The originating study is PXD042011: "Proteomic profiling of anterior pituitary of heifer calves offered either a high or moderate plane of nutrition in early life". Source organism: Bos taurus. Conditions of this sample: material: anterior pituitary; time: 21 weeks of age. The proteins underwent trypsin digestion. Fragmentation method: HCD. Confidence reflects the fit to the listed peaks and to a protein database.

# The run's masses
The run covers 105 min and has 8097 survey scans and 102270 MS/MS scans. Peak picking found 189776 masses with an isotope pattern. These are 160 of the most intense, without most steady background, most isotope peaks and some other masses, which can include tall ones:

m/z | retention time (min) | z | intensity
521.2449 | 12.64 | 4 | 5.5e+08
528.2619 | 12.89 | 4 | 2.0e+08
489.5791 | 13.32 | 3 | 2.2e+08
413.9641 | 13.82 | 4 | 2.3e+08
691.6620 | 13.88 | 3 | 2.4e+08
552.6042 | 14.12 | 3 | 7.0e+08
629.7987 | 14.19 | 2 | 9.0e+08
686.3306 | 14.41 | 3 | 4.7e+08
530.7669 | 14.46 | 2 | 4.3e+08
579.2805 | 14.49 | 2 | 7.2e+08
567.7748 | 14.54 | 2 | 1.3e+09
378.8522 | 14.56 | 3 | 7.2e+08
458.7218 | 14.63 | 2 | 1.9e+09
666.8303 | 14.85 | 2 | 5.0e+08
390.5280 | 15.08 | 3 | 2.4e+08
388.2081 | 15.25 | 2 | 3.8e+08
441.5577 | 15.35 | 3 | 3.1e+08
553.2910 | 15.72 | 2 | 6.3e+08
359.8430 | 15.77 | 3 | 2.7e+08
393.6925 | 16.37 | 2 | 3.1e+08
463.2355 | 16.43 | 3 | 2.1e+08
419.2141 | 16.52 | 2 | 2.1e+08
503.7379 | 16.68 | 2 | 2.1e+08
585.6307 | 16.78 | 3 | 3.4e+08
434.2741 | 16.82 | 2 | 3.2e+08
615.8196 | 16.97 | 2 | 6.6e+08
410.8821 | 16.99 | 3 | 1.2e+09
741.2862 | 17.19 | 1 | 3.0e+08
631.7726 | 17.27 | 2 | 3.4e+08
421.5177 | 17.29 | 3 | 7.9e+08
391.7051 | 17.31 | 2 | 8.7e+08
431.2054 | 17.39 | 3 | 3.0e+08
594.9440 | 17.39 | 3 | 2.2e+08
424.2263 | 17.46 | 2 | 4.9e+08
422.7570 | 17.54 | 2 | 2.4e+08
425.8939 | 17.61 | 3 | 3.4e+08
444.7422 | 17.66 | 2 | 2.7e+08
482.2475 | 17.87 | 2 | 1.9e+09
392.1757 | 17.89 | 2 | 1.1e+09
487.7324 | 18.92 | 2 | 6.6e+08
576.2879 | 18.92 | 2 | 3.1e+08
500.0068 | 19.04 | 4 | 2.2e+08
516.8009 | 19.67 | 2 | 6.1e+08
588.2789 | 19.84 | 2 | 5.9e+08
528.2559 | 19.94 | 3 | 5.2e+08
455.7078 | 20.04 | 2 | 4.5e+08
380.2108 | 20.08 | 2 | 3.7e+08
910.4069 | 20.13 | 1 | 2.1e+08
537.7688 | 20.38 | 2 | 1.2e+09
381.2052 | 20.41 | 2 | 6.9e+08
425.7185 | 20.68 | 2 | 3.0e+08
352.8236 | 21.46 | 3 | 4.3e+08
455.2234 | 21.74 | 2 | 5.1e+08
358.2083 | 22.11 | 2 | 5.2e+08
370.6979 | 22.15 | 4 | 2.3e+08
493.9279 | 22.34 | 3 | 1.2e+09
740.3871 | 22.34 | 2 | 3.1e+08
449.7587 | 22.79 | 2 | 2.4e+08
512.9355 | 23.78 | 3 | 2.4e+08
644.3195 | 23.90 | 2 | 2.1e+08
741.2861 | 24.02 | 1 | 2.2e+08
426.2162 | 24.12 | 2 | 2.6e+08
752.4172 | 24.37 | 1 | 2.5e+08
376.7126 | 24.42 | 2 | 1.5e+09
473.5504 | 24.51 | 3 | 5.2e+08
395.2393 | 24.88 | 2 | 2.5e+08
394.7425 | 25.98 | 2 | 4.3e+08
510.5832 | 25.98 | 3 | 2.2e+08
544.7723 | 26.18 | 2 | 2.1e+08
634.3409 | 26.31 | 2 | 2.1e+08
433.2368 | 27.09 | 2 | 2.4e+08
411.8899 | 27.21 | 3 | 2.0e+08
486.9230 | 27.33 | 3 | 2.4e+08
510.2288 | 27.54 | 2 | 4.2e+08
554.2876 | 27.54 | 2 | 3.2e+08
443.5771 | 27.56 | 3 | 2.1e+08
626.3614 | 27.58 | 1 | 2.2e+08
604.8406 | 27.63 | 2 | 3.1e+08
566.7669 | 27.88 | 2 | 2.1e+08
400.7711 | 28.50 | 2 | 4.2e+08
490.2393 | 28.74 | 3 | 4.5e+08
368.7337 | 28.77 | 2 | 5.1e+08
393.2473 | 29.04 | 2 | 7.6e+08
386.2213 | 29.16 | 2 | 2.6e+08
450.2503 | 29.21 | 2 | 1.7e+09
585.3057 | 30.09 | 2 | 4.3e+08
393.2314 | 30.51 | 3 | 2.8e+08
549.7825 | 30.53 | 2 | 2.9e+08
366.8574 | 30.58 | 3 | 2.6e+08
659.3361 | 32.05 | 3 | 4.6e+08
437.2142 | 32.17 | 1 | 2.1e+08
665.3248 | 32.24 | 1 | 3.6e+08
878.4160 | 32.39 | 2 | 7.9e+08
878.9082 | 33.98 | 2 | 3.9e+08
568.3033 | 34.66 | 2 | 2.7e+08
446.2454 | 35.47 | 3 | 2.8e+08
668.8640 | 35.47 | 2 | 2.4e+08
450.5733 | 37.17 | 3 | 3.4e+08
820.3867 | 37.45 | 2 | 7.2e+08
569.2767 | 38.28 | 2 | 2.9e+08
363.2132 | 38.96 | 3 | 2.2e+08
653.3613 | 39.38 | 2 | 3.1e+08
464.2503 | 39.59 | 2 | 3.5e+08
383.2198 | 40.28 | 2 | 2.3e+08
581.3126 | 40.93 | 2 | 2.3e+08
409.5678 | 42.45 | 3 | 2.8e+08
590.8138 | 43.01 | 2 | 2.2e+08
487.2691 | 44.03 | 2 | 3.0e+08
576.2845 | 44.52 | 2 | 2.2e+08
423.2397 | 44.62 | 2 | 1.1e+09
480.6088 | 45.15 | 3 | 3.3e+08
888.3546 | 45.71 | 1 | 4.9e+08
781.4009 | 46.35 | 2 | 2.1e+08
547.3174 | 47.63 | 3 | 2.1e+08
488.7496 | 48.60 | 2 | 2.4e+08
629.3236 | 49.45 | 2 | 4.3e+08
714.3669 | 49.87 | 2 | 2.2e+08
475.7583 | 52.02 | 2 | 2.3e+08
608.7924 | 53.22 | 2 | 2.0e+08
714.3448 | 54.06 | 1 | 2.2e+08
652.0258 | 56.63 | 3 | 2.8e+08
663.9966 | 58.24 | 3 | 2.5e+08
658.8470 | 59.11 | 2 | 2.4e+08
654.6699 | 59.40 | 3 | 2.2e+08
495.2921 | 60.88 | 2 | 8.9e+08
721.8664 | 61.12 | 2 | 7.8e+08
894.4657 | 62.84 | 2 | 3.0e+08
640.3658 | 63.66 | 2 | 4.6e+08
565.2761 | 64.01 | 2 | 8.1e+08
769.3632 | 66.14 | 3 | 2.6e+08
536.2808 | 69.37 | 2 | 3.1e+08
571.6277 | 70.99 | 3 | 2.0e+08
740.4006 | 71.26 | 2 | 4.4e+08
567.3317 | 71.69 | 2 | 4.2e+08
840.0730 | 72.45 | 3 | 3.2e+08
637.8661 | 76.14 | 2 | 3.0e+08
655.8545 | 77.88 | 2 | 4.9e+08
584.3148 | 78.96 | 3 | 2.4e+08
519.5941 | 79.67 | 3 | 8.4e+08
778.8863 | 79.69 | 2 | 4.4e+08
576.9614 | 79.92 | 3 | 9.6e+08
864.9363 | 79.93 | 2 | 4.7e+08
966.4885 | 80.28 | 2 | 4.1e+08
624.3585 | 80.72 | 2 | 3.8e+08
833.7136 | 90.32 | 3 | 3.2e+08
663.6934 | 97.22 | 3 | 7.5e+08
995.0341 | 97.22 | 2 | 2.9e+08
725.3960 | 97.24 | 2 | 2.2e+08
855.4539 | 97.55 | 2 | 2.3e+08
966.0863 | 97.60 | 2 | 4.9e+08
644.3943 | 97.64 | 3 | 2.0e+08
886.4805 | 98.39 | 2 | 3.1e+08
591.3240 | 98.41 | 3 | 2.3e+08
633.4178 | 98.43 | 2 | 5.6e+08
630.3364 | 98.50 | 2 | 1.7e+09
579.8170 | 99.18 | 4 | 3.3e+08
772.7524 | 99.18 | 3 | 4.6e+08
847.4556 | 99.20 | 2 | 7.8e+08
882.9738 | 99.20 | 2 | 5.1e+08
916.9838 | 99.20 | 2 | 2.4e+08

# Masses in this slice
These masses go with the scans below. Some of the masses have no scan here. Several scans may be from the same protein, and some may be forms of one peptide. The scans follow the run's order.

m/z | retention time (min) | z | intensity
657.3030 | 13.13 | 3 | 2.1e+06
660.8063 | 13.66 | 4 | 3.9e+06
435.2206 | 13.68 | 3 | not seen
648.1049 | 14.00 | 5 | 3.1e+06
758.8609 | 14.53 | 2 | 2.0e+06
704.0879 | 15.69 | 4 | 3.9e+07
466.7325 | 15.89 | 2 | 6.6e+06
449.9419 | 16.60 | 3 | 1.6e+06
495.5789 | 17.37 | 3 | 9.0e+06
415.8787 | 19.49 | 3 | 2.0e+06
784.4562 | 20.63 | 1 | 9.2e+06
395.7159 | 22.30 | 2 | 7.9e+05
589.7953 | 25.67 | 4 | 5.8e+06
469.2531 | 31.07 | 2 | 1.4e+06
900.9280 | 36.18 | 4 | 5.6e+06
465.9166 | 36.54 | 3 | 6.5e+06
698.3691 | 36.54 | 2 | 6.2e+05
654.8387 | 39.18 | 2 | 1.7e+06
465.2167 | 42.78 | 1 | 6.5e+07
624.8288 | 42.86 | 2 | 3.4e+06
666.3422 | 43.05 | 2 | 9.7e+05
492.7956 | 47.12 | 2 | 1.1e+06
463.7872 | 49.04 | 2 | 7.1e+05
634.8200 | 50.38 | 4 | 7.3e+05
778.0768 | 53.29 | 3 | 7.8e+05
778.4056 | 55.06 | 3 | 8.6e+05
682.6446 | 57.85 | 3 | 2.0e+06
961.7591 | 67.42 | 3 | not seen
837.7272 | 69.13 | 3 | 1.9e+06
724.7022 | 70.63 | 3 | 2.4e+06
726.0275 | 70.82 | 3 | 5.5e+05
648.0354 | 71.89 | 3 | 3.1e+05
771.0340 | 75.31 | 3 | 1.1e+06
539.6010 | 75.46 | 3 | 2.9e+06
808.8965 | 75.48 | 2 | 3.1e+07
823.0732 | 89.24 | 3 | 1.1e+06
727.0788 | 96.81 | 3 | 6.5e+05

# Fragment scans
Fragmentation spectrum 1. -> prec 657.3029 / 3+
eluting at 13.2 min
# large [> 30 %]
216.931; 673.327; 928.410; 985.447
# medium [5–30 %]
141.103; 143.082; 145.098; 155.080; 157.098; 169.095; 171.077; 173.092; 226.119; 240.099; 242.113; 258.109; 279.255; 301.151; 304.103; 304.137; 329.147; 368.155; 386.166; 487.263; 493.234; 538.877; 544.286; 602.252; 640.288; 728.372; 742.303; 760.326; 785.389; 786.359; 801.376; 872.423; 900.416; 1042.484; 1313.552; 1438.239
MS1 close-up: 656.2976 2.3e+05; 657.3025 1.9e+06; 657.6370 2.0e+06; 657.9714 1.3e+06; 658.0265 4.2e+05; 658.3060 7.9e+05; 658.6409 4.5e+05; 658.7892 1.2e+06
ID: SGDRGETGPAGP[Oxidation]SGAP[Oxidation]GPAGSR
Estimated probability: 40%
Fragment annotation: 487.26 is y5, 544.29 is y6, 728.37 is y8, 785.39 is y9, 872.42 is y10, 493.23 is y11^2, 1042.48 is y12, 602.25 is b6, 760.33 is b8, 928.41 is b10, 985.45 is b11, 1313.55 is b15, 742.30 is b8-H2O, 900.42 is a10, 143.08 is internal GP[Oxidation]-CO, 155.08 is internal GP, 171.08 is internal GP[Oxidation], 226.12 is internal GPA, 240.10 is internal GP[Oxidation]S-H2O, 242.11 is internal AGP[Oxidation], 258.11 is internal GP[Oxidation]S, 329.15 is internal AGP[Oxidation]S

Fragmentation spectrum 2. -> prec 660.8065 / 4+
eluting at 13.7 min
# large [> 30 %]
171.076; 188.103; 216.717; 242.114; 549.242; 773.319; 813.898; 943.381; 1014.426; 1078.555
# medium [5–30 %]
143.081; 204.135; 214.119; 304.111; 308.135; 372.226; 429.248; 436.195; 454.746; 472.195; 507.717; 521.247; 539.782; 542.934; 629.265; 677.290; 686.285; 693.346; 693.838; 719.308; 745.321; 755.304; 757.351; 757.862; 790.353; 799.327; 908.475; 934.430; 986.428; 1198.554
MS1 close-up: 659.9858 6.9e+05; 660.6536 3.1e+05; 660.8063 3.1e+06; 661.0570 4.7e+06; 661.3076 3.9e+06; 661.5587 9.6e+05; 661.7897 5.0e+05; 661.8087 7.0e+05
ID: GDRGENGSP[Oxidation]GAP[Oxidation]GAP[Oxidation]GHP[Oxidation]GP[Oxidation]P[Oxidation]GPVGPAGK
Estimated probability: 20%
Could also be: GDRGENGSP[Oxidation]GAP[Oxidation]GAP[Oxidation]GHP[Oxidation]GPP[Oxidation]GP[Oxidation]VGPAGK [20%]
The fragments leave the site open.
Fragment annotation, assuming the first: 204.14 is y2, 372.23 is y4, 429.25 is y5, 454.75 is y10^2, 1078.56 is y12, 539.78 is y12^2, 693.35 is y15^2, 813.90 is y18^2, 542.93 is y18^3, 629.27 is b6, 686.29 is b7, 773.32 is b8, 943.38 is b10, 472.20 is b10^2, 1014.43 is b11, 507.72 is b11^2, 755.30 is b8-H2O, 745.32 is a8, 986.43 is a11, 143.08 is internal P[Oxidation]G-CO, 171.08 is internal P[Oxidation]G, 242.11 is internal P[Oxidation]GA, 308.14 is internal P[Oxidation]GH, 549.24 is internal P[Oxidation]GAP[Oxidation]GH

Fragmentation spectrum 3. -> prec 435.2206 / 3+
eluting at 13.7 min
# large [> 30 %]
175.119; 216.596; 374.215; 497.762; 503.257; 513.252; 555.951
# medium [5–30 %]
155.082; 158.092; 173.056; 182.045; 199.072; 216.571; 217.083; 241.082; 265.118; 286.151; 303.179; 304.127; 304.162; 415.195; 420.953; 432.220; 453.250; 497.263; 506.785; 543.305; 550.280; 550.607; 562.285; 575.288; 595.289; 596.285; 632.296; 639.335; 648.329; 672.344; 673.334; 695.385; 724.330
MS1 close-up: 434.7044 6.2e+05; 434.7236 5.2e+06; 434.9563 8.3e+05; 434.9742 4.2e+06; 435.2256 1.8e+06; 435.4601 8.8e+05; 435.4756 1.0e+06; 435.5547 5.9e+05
ID: KLTAEEEEAQR
Estimated probability: 99%
Fragment annotation: 175.12 is y1, 303.18 is y2, 374.22 is y3, 503.26 is y4, 632.30 is y5, 543.31 is b5, 672.34 is b6, 158.09 is y1-NH3, 286.15 is y2-NH3

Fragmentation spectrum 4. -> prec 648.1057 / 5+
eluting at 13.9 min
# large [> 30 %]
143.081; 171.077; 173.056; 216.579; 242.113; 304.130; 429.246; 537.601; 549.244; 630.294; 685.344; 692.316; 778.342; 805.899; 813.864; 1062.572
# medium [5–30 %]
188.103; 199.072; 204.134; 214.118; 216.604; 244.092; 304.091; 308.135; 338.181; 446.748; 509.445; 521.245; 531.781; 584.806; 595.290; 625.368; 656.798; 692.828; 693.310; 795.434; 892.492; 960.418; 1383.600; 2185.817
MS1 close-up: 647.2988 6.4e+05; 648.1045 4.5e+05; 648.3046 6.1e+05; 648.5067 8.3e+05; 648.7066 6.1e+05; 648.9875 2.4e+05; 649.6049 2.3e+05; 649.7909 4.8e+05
ID: DGAP[Oxidation]GAKGDRGENGSP[Oxidation]GAP[Oxidation]GAP[Oxidation]GHP[Oxidation]GPP[Oxidation]GPVGPAGK
Estimated probability: 30%
Fragment annotation: 204.13 is y2, 429.25 is y5, 625.37 is y7, 795.43 is y9, 892.49 is y10, 446.75 is y10^2, 1062.57 is y12, 531.78 is y12^2, 685.34 is y15^2, 805.90 is y18^2, 537.60 is y18^3, 173.06 is b2, 244.09 is b3, 693.31 is b15^2, 778.34 is b17^2, 813.86 is b18^2, 595.29 is b7-H2O, 143.08 is internal P[Oxidation]G-CO, 171.08 is internal P[Oxidation]G, 242.11 is internal GAP[Oxidation], 308.14 is internal P[Oxidation]GH, 549.24 is internal P[Oxidation]GAP[Oxidation]GH

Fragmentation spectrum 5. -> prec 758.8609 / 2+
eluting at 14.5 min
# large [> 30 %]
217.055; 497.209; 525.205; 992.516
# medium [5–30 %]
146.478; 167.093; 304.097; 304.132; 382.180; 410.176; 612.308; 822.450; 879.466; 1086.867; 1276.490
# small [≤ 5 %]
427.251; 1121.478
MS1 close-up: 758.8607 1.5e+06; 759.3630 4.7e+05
ID: DGASGHP[Oxidation]GPIGP[Oxidation]P[Oxidation]GPR
Estimated probability: 20%
Could also be: DGASGHP[Oxidation]GPIGPP[Oxidation]GP[Oxidation]R [20%]
The fragments leave the site open.
Fragment annotation, assuming the first: 612.31 is y6, 822.45 is y8, 879.47 is y9, 992.52 is y10, 525.21 is b6, 497.21 is a6

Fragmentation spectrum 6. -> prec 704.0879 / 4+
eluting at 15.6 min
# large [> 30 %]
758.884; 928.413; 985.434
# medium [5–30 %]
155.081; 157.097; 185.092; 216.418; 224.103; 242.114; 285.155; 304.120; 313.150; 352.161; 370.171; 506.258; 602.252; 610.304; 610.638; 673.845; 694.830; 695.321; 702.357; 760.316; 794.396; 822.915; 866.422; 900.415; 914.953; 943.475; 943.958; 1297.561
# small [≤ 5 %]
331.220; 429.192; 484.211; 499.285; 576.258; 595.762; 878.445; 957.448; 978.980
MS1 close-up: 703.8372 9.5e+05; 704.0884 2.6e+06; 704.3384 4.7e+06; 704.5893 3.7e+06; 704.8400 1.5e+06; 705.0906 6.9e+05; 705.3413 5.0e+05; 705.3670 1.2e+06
ID: SGDRGETGPAGPSGAP[Oxidation]GPAGSRGPP[Oxidation]GPQGPR
Estimated probability: 35%
Fragment annotation: 878.45 is y9, 673.85 is y14^2, 702.36 is y15^2, 758.88 is y16^2, 506.26 is y16^3, 794.40 is y17^2, 822.92 is y18^2, 866.42 is y19^2, 914.95 is y20^2, 610.30 is y20^3, 943.48 is y21^2, 978.98 is y22^2, 602.25 is b6, 760.32 is b8, 429.19 is b9^2, 928.41 is b10, 985.43 is b11, 1297.56 is b15, 484.21 is b11-H2O^2, 576.26 is b13-H2O^2, 900.42 is a10, 155.08 is internal GP, 157.10 is internal PS-CO, 185.09 is internal PS, 224.10 is internal GPS-H2O, 242.11 is internal GPS, 313.15 is internal AGPS, 610.64 is y20^3 13C

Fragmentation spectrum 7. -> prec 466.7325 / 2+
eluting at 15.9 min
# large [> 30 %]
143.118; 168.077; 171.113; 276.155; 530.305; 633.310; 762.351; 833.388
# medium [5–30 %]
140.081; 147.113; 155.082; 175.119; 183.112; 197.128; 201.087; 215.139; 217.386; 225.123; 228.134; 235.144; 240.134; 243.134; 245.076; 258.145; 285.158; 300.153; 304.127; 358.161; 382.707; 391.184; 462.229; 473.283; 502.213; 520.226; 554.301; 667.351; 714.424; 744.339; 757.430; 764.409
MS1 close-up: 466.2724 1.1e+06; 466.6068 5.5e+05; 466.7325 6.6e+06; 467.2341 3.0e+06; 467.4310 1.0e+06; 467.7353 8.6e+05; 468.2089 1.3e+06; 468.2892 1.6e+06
ID: VAELEDEK
Estimated probability: 99%
Fragment annotation: 147.11 is y1, 276.16 is y2, 391.18 is y3, 520.23 is y4, 633.31 is y5, 762.35 is y6, 833.39 is y7, 171.11 is b2, 300.15 is b3, 258.15 is y2-H2O, 502.21 is y4-H2O, 744.34 is y6-H2O, 143.12 is a2, 201.09 is internal AE, 215.14 is internal EL-CO, 225.12 is internal EL-H2O, 243.13 is internal EL, 245.08 is internal ED, 358.16 is internal LED

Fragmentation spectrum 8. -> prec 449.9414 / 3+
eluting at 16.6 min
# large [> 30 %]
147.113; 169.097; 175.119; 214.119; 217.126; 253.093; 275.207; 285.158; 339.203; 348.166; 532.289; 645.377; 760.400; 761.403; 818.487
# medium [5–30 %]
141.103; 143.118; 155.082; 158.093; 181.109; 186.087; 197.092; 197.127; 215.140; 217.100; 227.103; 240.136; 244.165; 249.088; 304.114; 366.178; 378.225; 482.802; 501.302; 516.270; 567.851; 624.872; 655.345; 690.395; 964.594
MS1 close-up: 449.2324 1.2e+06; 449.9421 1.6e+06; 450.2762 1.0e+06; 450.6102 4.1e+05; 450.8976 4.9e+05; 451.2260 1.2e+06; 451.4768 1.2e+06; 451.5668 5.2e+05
ID: VNAVPRPIPEKK
Estimated probability: 99%
Fragment annotation: 147.11 is y1, 275.21 is y2, 501.30 is y4, 964.59 is y8, 482.80 is y8^2, 567.85 is y10^2, 624.87 is y11^2, 214.12 is b2, 285.16 is b3, 197.09 is b2-NH3, 690.40 is internal PRPIPE

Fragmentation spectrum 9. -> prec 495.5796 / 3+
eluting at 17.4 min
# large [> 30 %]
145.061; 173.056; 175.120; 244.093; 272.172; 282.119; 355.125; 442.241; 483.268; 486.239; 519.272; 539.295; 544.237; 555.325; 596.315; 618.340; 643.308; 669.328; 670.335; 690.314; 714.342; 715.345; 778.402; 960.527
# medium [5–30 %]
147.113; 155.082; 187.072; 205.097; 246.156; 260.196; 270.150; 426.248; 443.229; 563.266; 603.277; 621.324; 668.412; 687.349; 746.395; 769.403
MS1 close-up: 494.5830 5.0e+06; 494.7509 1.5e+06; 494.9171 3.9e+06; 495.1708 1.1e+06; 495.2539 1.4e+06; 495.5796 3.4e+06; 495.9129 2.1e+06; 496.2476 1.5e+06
ID: DGASGHPGPIGPP[Oxidation]GPR
Estimated probability: 70%
Fragment annotation: 175.12 is y1, 272.17 is y2, 442.24 is y4, 539.30 is y5, 270.15 is y5^2, 596.32 is y6, 960.53 is y10, 621.32 is y13^2, 173.06 is b2, 244.09 is b3, 145.06 is a2, 282.12 is internal SGH

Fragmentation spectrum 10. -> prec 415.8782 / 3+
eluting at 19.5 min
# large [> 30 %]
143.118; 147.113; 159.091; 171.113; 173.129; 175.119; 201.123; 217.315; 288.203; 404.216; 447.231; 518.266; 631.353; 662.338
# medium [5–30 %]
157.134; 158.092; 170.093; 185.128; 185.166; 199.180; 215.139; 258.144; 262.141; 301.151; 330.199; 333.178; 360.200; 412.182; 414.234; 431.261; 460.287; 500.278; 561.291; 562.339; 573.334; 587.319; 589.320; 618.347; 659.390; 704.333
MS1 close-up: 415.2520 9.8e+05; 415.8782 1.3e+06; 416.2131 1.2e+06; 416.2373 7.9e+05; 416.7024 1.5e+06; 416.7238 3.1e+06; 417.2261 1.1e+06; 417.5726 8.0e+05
ID: KGDLQWNAGEK
Estimated probability: 99%
Fragment annotation: 147.11 is y1, 333.18 is y3, 404.22 is y4, 518.27 is y5, 704.33 is y6, 301.15 is b3, 414.23 is b4, 258.14 is y2-H2O, 159.09 is imm. W

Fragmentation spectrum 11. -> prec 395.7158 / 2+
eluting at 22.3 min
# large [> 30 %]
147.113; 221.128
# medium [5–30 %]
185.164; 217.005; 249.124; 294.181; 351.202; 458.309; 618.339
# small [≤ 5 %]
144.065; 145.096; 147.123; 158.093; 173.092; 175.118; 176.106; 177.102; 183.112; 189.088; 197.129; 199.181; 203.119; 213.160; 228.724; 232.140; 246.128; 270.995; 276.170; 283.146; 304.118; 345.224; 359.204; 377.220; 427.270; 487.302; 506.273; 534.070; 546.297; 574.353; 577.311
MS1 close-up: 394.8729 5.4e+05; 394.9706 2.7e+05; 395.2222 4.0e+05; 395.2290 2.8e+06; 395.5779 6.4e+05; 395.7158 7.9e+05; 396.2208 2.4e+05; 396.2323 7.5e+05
ID: ATC[Carbamidomethyl]LLGR
Estimated probability: 90%
Fragment annotation: 175.12 is y1, 232.14 is y2, 345.22 is y3, 458.31 is y4, 618.34 is y5, 173.09 is b2, 158.09 is y1-NH3, 145.10 is a2

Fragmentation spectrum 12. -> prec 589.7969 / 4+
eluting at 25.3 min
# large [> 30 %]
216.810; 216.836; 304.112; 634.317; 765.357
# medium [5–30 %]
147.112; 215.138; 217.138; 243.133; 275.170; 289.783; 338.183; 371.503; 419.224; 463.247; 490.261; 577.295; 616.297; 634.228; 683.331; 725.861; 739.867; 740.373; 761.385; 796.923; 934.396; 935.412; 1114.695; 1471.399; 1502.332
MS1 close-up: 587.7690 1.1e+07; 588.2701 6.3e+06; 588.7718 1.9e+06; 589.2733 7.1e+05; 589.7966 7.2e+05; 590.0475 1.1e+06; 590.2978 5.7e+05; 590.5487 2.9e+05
ID: LSHSGSQRPEQTGLLMGSASGGAK
Estimated probability: 90%
Fragment annotation: 147.11 is y1, 275.17 is y3, 419.22 is y5, 490.26 is y6, 577.30 is y7, 634.32 is y8, 765.36 is y9, 338.18 is b3, 683.33 is b13^2, 739.87 is b14^2, 616.30 is y8-H2O, 740.37 is b14^2 13C

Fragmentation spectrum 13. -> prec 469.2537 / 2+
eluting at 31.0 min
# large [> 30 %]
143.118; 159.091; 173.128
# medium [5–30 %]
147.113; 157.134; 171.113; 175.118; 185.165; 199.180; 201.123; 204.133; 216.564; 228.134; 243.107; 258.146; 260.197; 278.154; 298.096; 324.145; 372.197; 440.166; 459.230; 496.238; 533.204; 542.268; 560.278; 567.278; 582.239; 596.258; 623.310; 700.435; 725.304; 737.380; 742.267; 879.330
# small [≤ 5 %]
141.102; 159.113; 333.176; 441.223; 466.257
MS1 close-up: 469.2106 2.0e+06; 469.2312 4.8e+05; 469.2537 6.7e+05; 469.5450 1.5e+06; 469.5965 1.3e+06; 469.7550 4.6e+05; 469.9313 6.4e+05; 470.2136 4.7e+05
ID: SIGLAYEGK
Estimated probability: 99%
Fragment annotation: 147.11 is y1, 204.13 is y2, 333.18 is y3, 496.24 is y4, 567.28 is y5, 737.38 is y7, 201.12 is b2, 258.15 is b3, 173.13 is a2
Further peaks fit a co-eluting peptide: AVGIWHC[Carbamidomethyl]GSC[Carbamidomethyl]MK (3+, m/z 469.21): 171.11 is b2, 228.13 is b3, 278.15 is y2, 582.24 is y5, 742.27 is y6, 879.33 is y7

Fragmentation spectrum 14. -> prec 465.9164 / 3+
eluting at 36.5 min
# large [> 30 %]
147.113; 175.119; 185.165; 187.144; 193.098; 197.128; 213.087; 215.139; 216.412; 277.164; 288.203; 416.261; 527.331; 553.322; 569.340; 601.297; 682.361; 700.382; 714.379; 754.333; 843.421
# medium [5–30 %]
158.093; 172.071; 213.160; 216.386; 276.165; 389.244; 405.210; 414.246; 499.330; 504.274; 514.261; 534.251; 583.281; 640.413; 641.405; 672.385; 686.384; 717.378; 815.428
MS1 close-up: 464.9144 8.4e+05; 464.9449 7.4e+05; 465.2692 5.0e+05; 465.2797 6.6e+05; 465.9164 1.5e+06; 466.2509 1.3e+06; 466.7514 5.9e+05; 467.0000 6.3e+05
ID: DRLESLEHQLR
Estimated probability: 99%
Fragment annotation: 175.12 is y1, 288.20 is y2, 416.26 is y3, 553.32 is y4, 277.16 is y4^2, 682.36 is y5, 514.26 is b4, 601.30 is b5, 714.38 is b6, 843.42 is b7, 158.09 is y1-NH3, 583.28 is b5-H2O, 686.38 is a6, 815.43 is a7

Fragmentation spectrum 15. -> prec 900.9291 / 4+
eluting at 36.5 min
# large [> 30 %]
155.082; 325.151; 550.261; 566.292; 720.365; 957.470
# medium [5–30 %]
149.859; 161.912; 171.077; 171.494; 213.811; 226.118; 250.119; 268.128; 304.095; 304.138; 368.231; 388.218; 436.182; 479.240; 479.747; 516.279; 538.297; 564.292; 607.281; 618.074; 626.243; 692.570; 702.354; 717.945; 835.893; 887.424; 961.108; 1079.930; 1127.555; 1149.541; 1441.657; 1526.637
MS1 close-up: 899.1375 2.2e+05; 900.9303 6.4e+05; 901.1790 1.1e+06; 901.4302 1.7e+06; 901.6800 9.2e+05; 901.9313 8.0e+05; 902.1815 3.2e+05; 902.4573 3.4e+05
ID: GPP[Oxidation]GPQGLP[Oxidation]GLAGTAGEP[Oxidation]GRDGNP[Oxidation]GSDGLP[Oxidation]GRDGAP[Oxidation]GAK
Estimated probability: 35%
Fragment annotation: 388.22 is y4, 516.28 is y6, 957.47 is y10, 479.24 is y10^2, 564.29 is y12^2, 835.89 is y18^2, 961.11 is y31^3, 155.08 is b2, 268.13 is b3, 325.15 is b4, 550.26 is b6, 607.28 is b7, 720.37 is b8, 250.12 is b3-H2O, 702.35 is b8-H2O, 171.08 is internal P[Oxidation]G, 226.12 is internal PQ, 566.29 is internal P[Oxidation]GPQGL, 479.75 is y10^2 13C

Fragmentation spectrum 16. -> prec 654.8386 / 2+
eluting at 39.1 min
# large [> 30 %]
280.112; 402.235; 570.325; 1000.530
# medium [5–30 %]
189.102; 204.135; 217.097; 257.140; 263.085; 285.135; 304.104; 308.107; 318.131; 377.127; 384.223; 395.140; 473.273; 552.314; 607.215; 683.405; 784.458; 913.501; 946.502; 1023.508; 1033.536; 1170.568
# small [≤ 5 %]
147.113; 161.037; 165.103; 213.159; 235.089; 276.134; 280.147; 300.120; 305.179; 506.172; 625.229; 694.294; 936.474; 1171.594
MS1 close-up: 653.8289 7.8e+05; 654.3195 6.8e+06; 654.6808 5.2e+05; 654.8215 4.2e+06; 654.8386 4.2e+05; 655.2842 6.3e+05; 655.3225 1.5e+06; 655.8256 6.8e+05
ID: FQSPVVYANQR
Estimated probability: 60%
Fragment annotation: 946.50 is y8, 1033.54 is y9, 276.13 is b2

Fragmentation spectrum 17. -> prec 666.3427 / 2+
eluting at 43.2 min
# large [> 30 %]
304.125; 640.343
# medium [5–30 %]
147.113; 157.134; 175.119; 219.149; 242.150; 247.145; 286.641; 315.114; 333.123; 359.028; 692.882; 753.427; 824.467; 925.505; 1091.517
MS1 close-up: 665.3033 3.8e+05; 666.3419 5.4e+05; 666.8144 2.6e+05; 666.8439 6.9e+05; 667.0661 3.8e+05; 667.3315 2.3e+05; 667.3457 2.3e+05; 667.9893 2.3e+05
ID: FVC[Carbamidomethyl]TALPPEAAR
Estimated probability: 99%
Fragment annotation: 175.12 is y1, 640.34 is y6, 753.43 is y7, 824.47 is y8, 925.51 is y9, 247.15 is b2, 219.15 is a2, 315.11 is internal C[Carbamidomethyl]TA-H2O, 333.12 is internal C[Carbamidomethyl]TA

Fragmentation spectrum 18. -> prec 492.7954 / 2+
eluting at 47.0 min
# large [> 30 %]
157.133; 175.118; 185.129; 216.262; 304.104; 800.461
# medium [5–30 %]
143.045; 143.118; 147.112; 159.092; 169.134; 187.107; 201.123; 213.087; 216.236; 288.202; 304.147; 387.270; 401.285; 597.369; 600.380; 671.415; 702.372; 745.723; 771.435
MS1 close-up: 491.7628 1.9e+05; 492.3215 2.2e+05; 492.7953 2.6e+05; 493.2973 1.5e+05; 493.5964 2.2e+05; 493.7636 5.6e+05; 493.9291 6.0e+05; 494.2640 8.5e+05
ID: ALEAAQLIR
Estimated probability: 99%
Fragment annotation: 175.12 is y1, 288.20 is y2, 401.29 is y3, 600.38 is y5, 671.42 is y6, 800.46 is y7, 185.13 is b2, 157.13 is a2

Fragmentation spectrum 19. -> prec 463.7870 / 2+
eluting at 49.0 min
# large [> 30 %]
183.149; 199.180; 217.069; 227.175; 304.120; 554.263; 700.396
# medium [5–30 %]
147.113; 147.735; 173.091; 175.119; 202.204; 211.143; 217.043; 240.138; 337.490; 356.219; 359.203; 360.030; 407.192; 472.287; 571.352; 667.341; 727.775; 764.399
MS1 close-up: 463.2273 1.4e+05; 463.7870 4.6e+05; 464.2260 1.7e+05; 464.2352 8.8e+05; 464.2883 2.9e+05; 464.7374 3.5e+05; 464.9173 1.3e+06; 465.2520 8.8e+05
ID: LLEVIPSR
Estimated probability: 98%
Fragment annotation: 175.12 is y1, 359.20 is y3, 472.29 is y4, 571.35 is y5, 700.40 is y6, 227.18 is b2, 356.22 is b3, 199.18 is a2, 183.15 is internal IP-CO, 211.14 is internal IP

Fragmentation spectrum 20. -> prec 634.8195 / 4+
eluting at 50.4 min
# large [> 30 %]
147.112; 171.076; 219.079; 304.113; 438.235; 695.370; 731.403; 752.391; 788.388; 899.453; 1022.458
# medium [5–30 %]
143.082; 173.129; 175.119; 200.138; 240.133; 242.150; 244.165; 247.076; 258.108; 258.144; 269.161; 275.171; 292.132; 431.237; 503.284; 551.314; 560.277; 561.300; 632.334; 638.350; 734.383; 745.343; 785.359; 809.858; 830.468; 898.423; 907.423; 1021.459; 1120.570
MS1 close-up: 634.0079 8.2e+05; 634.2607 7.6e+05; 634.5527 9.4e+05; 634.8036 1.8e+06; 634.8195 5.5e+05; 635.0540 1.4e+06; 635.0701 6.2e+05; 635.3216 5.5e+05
ID: AASGKDTMGDLPRDPGHVVEQLSR
Estimated probability: 90%
Fragment annotation: 175.12 is y1, 503.28 is y4, 632.33 is y5, 731.40 is y6, 830.47 is y7, 561.30 is y10^2, 143.08 is b2, 785.36 is b16^2

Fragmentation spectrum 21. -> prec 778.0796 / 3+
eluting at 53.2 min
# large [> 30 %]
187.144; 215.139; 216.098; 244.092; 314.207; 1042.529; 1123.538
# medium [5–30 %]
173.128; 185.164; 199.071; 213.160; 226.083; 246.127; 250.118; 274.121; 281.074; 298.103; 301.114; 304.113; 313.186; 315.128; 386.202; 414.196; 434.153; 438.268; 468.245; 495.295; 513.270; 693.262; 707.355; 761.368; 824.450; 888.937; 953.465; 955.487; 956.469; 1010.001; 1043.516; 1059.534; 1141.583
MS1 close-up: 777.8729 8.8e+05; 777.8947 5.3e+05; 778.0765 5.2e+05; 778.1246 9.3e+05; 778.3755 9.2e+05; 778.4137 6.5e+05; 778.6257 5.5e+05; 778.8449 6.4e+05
ID: TIVLEGDQTRPFITSSPTNGAK
Estimated probability: 60%
Fragment annotation: 761.37 is y8, 888.94 is y17^2, 953.47 is y18^2, 1010.00 is y19^2, 1059.53 is y20^2, 215.14 is b2, 314.21 is b3, 187.14 is a2

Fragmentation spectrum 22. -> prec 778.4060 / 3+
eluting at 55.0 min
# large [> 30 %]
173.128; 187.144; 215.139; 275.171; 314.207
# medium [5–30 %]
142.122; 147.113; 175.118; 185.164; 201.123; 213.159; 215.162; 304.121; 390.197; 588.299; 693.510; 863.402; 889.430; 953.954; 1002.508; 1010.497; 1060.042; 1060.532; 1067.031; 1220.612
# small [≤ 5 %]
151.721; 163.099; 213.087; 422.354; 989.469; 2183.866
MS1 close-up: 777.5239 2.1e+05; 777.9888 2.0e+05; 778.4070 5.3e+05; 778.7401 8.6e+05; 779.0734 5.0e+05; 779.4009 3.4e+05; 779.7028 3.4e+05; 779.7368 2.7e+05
ID: TIVLEGDQTRPFITSSPTN[Deamidated]GAK
Estimated probability: 90%
Fragment annotation: 147.11 is y1, 275.17 is y3, 390.20 is y4, 588.30 is y6, 863.40 is y9, 1220.61 is y12, 889.43 is y17^2, 953.95 is y18^2, 1010.50 is y19^2, 1060.04 is y20^2, 215.14 is b2, 314.21 is b3, 201.12 is y2-NH3, 187.14 is a2, 185.16 is internal IV-CO, 213.16 is internal IV

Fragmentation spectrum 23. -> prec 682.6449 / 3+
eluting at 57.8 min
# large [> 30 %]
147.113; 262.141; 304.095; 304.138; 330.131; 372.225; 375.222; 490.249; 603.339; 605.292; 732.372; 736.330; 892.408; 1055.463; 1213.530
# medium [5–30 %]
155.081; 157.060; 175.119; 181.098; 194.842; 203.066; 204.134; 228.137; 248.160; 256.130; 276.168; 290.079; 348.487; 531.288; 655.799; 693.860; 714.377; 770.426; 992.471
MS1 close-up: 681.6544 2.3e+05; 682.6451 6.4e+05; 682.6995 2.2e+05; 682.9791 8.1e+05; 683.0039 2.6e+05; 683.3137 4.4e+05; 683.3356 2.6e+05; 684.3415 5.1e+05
ID: FKDDVMPGTYC[Carbamidomethyl]EIDLDK
Estimated probability: 99%
Fragment annotation: 147.11 is y1, 262.14 is y2, 375.22 is y3, 490.25 is y4, 603.34 is y5, 732.37 is y6, 892.41 is y7, 1055.46 is y8, 1213.53 is y10, 655.80 is y11^2, 276.17 is b2, 605.29 is b5, 736.33 is b6, 714.38 is y6-H2O, 155.08 is internal PG, 256.13 is internal PGT, 290.08 is internal C[Carbamidomethyl]E, 330.13 is internal DDV

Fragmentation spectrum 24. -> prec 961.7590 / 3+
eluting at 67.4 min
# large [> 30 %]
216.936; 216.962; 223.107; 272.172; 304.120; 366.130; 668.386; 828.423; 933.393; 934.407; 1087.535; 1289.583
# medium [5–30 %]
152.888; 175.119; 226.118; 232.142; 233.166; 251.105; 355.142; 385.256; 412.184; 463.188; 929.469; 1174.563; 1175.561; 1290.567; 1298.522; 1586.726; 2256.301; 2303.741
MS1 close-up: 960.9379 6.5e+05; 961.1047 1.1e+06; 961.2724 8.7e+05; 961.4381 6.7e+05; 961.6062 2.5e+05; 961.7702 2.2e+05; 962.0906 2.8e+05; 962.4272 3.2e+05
ID: SYDPPC[Carbamidomethyl]PGHWTPGAADSGTTC[Carbamidomethyl]PWLPR
Estimated probability: 99%
Fragment annotation: 175.12 is y1, 272.17 is y2, 385.26 is y3, 668.39 is y5, 828.42 is y6, 929.47 is y7, 1087.54 is y9, 1174.56 is y10, 1289.58 is y11, 251.11 is b2, 366.13 is b3, 463.19 is b4, 1298.52 is b11, 223.11 is a2, 226.12 is internal PGA, 355.14 is internal PPC[Carbamidomethyl], 412.18 is internal PGAAD, 1175.56 is y10 13C

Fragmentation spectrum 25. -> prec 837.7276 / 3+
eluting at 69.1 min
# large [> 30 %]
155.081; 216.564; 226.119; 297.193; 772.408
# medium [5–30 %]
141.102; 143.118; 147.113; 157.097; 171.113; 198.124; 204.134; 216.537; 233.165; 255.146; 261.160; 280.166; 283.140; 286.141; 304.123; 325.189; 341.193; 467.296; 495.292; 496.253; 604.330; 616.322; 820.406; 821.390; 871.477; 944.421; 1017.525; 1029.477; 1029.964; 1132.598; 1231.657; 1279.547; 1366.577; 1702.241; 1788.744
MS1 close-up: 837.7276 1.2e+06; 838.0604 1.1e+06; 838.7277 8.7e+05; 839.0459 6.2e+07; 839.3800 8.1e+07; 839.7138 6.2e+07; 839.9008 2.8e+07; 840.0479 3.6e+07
ID: GPAVGIDLGTTYSC[Glutathione]VGVFQHGK
Estimated probability: 90%
Fragment annotation: 147.11 is y1, 204.13 is y2, 341.19 is y3, 616.32 is y5, 772.41 is y7, 871.48 is y8, 1279.55 is y9, 1366.58 is y10, 155.08 is b2, 226.12 is b3, 325.19 is b4, 495.29 is b6, 198.12 is a3, 297.19 is a4, 467.30 is a6, 143.12 is internal AV-CO, 157.10 is internal VG, 171.11 is internal AV, 286.14 is internal GID

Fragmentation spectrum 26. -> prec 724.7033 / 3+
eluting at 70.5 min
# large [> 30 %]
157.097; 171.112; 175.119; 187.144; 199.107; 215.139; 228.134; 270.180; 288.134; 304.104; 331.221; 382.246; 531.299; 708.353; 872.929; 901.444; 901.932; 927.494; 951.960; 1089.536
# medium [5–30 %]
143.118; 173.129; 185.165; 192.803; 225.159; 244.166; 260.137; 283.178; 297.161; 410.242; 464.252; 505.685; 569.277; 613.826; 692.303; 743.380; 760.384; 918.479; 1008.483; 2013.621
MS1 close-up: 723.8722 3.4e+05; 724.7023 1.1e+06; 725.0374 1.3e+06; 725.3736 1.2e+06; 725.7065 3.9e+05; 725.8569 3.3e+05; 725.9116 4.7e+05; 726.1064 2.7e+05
ID: GVLTGPEYEALDALPDAERR
Estimated probability: 99%
Fragment annotation: 175.12 is y1, 331.22 is y2, 531.30 is y4, 743.38 is y6, 927.49 is y8, 464.25 is y8^2, 613.83 is y11^2, 872.93 is y15^2, 901.44 is y16^2, 951.96 is y17^2, 157.10 is b2, 270.18 is b3, 410.24 is b5-H2O, 187.14 is internal LT-CO, 215.14 is internal LT

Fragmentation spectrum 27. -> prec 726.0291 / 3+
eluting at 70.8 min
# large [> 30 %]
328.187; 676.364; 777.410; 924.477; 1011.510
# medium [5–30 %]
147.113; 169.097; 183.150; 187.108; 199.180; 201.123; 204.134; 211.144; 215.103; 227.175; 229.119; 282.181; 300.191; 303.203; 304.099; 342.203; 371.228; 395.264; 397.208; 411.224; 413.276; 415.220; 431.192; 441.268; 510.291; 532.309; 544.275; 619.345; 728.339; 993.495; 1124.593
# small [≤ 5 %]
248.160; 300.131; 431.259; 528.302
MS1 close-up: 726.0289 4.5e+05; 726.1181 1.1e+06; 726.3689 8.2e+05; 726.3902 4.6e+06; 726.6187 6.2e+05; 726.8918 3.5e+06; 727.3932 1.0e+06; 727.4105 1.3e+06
ID: NGQPLAVPLEVNSEGYMTTR
Estimated probability: 60%
Fragment annotation: 728.34 is y6, 300.13 is b3, 777.41 is b8
Further peaks fit a co-eluting peptide: VDLLSFTGSTQVGK (2+, m/z 726.39): 147.11 is y1, 204.13 is y2, 215.10 is b2, 303.20 is y3, 328.19 is b3, 431.26 is y4, 441.27 is b4, 528.30 is b5, 532.31 is y5, 619.35 is y6, 676.36 is y7, 924.48 is y9, 1011.51 is y10, 1124.59 is y11

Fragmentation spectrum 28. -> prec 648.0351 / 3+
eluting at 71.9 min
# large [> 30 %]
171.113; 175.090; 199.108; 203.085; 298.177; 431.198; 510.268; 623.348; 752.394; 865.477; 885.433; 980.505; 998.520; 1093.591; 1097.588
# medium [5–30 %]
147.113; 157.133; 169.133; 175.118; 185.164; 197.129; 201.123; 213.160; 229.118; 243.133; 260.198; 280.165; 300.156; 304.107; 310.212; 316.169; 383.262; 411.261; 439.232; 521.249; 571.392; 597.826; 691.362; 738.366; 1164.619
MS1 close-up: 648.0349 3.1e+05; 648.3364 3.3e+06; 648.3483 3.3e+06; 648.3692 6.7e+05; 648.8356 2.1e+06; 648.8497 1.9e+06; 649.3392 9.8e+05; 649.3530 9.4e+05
ID: TALGRPISSVGVLGLGTMGR
Estimated probability: 60%
Fragment annotation: 175.12 is y1, 521.25 is y5, 691.36 is y7, 865.48 is b9-H2O
Further peaks fit a co-eluting peptide: MALDIEIATYR (2+, m/z 648.34): 203.09 is b2, 316.17 is b3, 431.20 is b4, 439.23 is y3, 510.27 is y4, 623.35 is y5, 752.39 is y6, 980.51 is y8, 1093.59 is y9, 1164.62 is y10

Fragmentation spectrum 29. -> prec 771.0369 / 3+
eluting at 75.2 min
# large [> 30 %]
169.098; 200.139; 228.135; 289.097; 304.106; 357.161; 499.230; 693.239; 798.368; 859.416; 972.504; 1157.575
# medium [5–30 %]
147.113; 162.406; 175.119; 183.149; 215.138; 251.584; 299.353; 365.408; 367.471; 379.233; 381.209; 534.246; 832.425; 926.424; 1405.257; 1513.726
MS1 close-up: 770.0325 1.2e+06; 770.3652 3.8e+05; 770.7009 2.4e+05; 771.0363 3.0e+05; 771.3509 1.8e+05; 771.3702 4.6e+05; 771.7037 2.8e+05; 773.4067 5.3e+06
ID: AGC[Carbamidomethyl]PLPAMPMQGGALSPEEELR
Estimated probability: 90%
Fragment annotation: 175.12 is y1, 859.42 is y7, 972.50 is y8, 1157.58 is y11, 1513.73 is y14, 289.10 is b3, 499.23 is b5, 798.37 is b8, 357.16 is internal PMQ, 379.23 is internal PLPA

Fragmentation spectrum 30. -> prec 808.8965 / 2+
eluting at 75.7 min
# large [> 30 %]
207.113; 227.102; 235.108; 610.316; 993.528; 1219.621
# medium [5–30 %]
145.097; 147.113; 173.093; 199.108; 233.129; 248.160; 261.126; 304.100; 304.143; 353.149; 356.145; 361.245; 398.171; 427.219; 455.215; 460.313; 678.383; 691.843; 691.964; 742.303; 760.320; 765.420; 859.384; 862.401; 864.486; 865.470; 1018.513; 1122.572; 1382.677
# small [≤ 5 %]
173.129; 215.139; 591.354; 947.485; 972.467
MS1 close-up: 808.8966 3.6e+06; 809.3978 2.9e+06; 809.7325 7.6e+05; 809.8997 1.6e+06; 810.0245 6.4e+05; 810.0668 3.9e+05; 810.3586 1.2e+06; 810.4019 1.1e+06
ID: SFYPEEVSSMVLTK
Estimated probability: 99%
Fragment annotation: 147.11 is y1, 248.16 is y2, 361.25 is y3, 460.31 is y4, 591.35 is y5, 678.38 is y6, 765.42 is y7, 864.49 is y8, 993.53 is y9, 1122.57 is y10, 1219.62 is y11, 610.32 is y11^2, 1382.68 is y12, 691.84 is y12^2, 235.11 is b2, 398.17 is b3, 207.11 is a2, 199.11 is internal PE-CO, 215.14 is internal LT, 227.10 is internal PE, 233.13 is internal YP-CO, 261.13 is internal YP, 356.15 is internal PEE, 455.22 is internal PEEV

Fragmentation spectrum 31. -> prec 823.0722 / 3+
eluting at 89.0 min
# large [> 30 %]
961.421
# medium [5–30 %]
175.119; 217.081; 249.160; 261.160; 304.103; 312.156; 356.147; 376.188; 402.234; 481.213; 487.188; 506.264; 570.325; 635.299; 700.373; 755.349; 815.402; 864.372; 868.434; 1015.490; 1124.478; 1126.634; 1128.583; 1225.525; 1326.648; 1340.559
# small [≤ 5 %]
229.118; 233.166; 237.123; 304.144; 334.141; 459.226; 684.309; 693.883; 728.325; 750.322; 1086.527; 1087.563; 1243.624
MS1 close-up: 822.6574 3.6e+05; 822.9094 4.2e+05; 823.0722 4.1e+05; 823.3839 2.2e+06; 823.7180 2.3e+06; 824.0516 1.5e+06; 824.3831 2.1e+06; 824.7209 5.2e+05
ID: not identified

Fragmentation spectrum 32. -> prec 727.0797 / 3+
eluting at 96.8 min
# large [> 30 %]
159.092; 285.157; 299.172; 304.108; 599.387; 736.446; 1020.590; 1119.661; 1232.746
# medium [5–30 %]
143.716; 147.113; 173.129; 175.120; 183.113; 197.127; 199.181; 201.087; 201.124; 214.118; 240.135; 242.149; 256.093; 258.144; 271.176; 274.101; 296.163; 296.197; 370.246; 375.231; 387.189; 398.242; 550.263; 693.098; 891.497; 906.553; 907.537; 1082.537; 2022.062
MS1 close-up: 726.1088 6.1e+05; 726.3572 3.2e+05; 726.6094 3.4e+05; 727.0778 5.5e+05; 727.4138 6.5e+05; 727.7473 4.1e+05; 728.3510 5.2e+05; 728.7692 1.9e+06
ID: GALGVGDTLYLVNGLHPLTLR
Estimated probability: 99%
Fragment annotation: 175.12 is y1, 599.39 is y5, 736.45 is y6, 906.55 is y8, 1020.59 is y9, 1119.66 is y10, 1232.75 is y11, 891.50 is y16^2, 242.15 is b3, 299.17 is b4, 398.24 is b5, 271.18 is y2-NH3, 370.25 is a5, 214.12 is internal VN, 256.09 is internal GDT-H2O, 274.10 is internal GDT, 285.16 is internal NGL, 387.19 is internal GDTL

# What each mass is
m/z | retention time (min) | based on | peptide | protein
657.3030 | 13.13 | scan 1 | SGDRGETGPAGP[Oxidation]SGAP[Oxidation]GPAGSR (only a guess) | COL3A1, if the peptide is right
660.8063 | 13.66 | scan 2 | GDRGENGSP[Oxidation]GAP[Oxidation]GAP[Oxidation]GHP[Oxidation]GP[Oxidation]P[Oxidation]GPVGPAGK (only a guess) | COL3A1, if the peptide is right
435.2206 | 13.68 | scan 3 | KLTAEEEEAQR | SLC8A2
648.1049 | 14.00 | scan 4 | DGAP[Oxidation]GAKGDRGENGSP[Oxidation]GAP[Oxidation]GAP[Oxidation]GHP[Oxidation]GPP[Oxidation]GPVGPAGK (only a guess) | COL3A1, if the peptide is right
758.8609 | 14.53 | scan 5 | DGASGHP[Oxidation]GPIGP[Oxidation]P[Oxidation]GPR (only a guess) | COL3A1, if the peptide is right
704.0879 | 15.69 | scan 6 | SGDRGETGPAGPSGAP[Oxidation]GPAGSRGPP[Oxidation]GPQGPR (only a guess) | COL3A1, if the peptide is right
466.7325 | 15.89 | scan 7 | VAELEDEK | NPTX2
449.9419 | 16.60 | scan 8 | VNAVPRPIPEKK | TM9SF3
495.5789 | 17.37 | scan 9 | DGASGHPGPIGPP[Oxidation]GPR (uncertain) | COL3A1, if the peptide is right
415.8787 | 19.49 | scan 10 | KGDLQWNAGEK | SNAP91
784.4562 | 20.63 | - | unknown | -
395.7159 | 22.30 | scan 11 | ATC[Carbamidomethyl]LLGR | FST
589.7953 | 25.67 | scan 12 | LSHSGSQRPEQTGLLMGSASGGAK | BCAM
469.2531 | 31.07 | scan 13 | SIGLAYEGK | FST
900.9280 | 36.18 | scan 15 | GPP[Oxidation]GPQGLP[Oxidation]GLAGTAGEP[Oxidation]GRDGNP[Oxidation]GSDGLP[Oxidation]GRDGAP[Oxidation]GAK (only a guess) | COL3A1, if the peptide is right
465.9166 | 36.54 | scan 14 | DRLESLEHQLR | NPTX2
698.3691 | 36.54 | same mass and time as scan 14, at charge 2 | DRLESLEHQLR | NPTX2
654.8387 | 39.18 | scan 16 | FQSPVVYANQR (uncertain) | MANBA, if the peptide is right
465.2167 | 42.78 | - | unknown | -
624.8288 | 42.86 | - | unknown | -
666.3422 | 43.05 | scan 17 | FVC[Carbamidomethyl]TALPPEAAR | NPTX2
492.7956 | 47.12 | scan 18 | ALEAAQLIR | PUDP
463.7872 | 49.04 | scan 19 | LLEVIPSR | EHHADH
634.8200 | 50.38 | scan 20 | AASGKDTMGDLPRDPGHVVEQLSR | NPTX2
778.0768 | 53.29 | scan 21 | TIVLEGDQTRPFITSSPTNGAK (uncertain) | MANBA, if the peptide is right
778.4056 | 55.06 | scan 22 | TIVLEGDQTRPFITSSPTN[Deamidated]GAK | MANBA
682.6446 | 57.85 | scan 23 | FKDDVMPGTYC[Carbamidomethyl]EIDLDK | TM9SF3
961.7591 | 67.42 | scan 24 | SYDPPC[Carbamidomethyl]PGHWTPGAADSGTTC[Carbamidomethyl]PWLPR | NOL3
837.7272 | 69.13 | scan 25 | GPAVGIDLGTTYSC[Glutathione]VGVFQHGK | HSPA8
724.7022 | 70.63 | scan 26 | GVLTGPEYEALDALPDAERR | NOL3
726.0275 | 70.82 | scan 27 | NGQPLAVPLEVNSEGYMTTR (uncertain) | BCAM, if the peptide is right
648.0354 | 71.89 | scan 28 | TALGRPISSVGVLGLGTMGR (uncertain) | EHHADH, if the peptide is right
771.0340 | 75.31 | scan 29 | AGC[Carbamidomethyl]PLPAMPMQGGALSPEEELR | NPTX2
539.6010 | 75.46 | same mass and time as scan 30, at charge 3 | SFYPEEVSSMVLTK | HSPA8
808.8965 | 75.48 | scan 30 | SFYPEEVSSMVLTK | HSPA8
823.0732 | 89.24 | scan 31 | unknown | -
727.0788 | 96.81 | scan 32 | GALGVGDTLYLVNGLHPLTLR | PNKP

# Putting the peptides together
- Scans 7, 14, 17, 20 and 29: 5 peptides of Neuronal pentraxin 2 (NPTX2, A0AAA9SAB8). These scans cover residues 27-60, 106-129, 136-146 and 177-184 of its 453 residues.
- Scans 8 and 23: 2 peptides of Transmembrane 9 superfamily member (TM9SF3, E1BMF1). These scans cover residues 96-112 and 428-439 of its 587 residues.
- Scans 11 and 13: 2 peptides of Follistatin (FST, P50291). These scans cover residues 223-238 of its 344 residues.
- Scans 24 and 26: 2 peptides of Nucleolar protein 3 (NOL3, F1MVS4). These scans cover residues 38-57 and 104-129 of its 206 residues.
- Scans 25 and 30: 2 peptides of Heat shock cognate 71 kDa protein (HSPA8, P19120). These scans cover residues 4-25 and 113-126 of its 650 residues.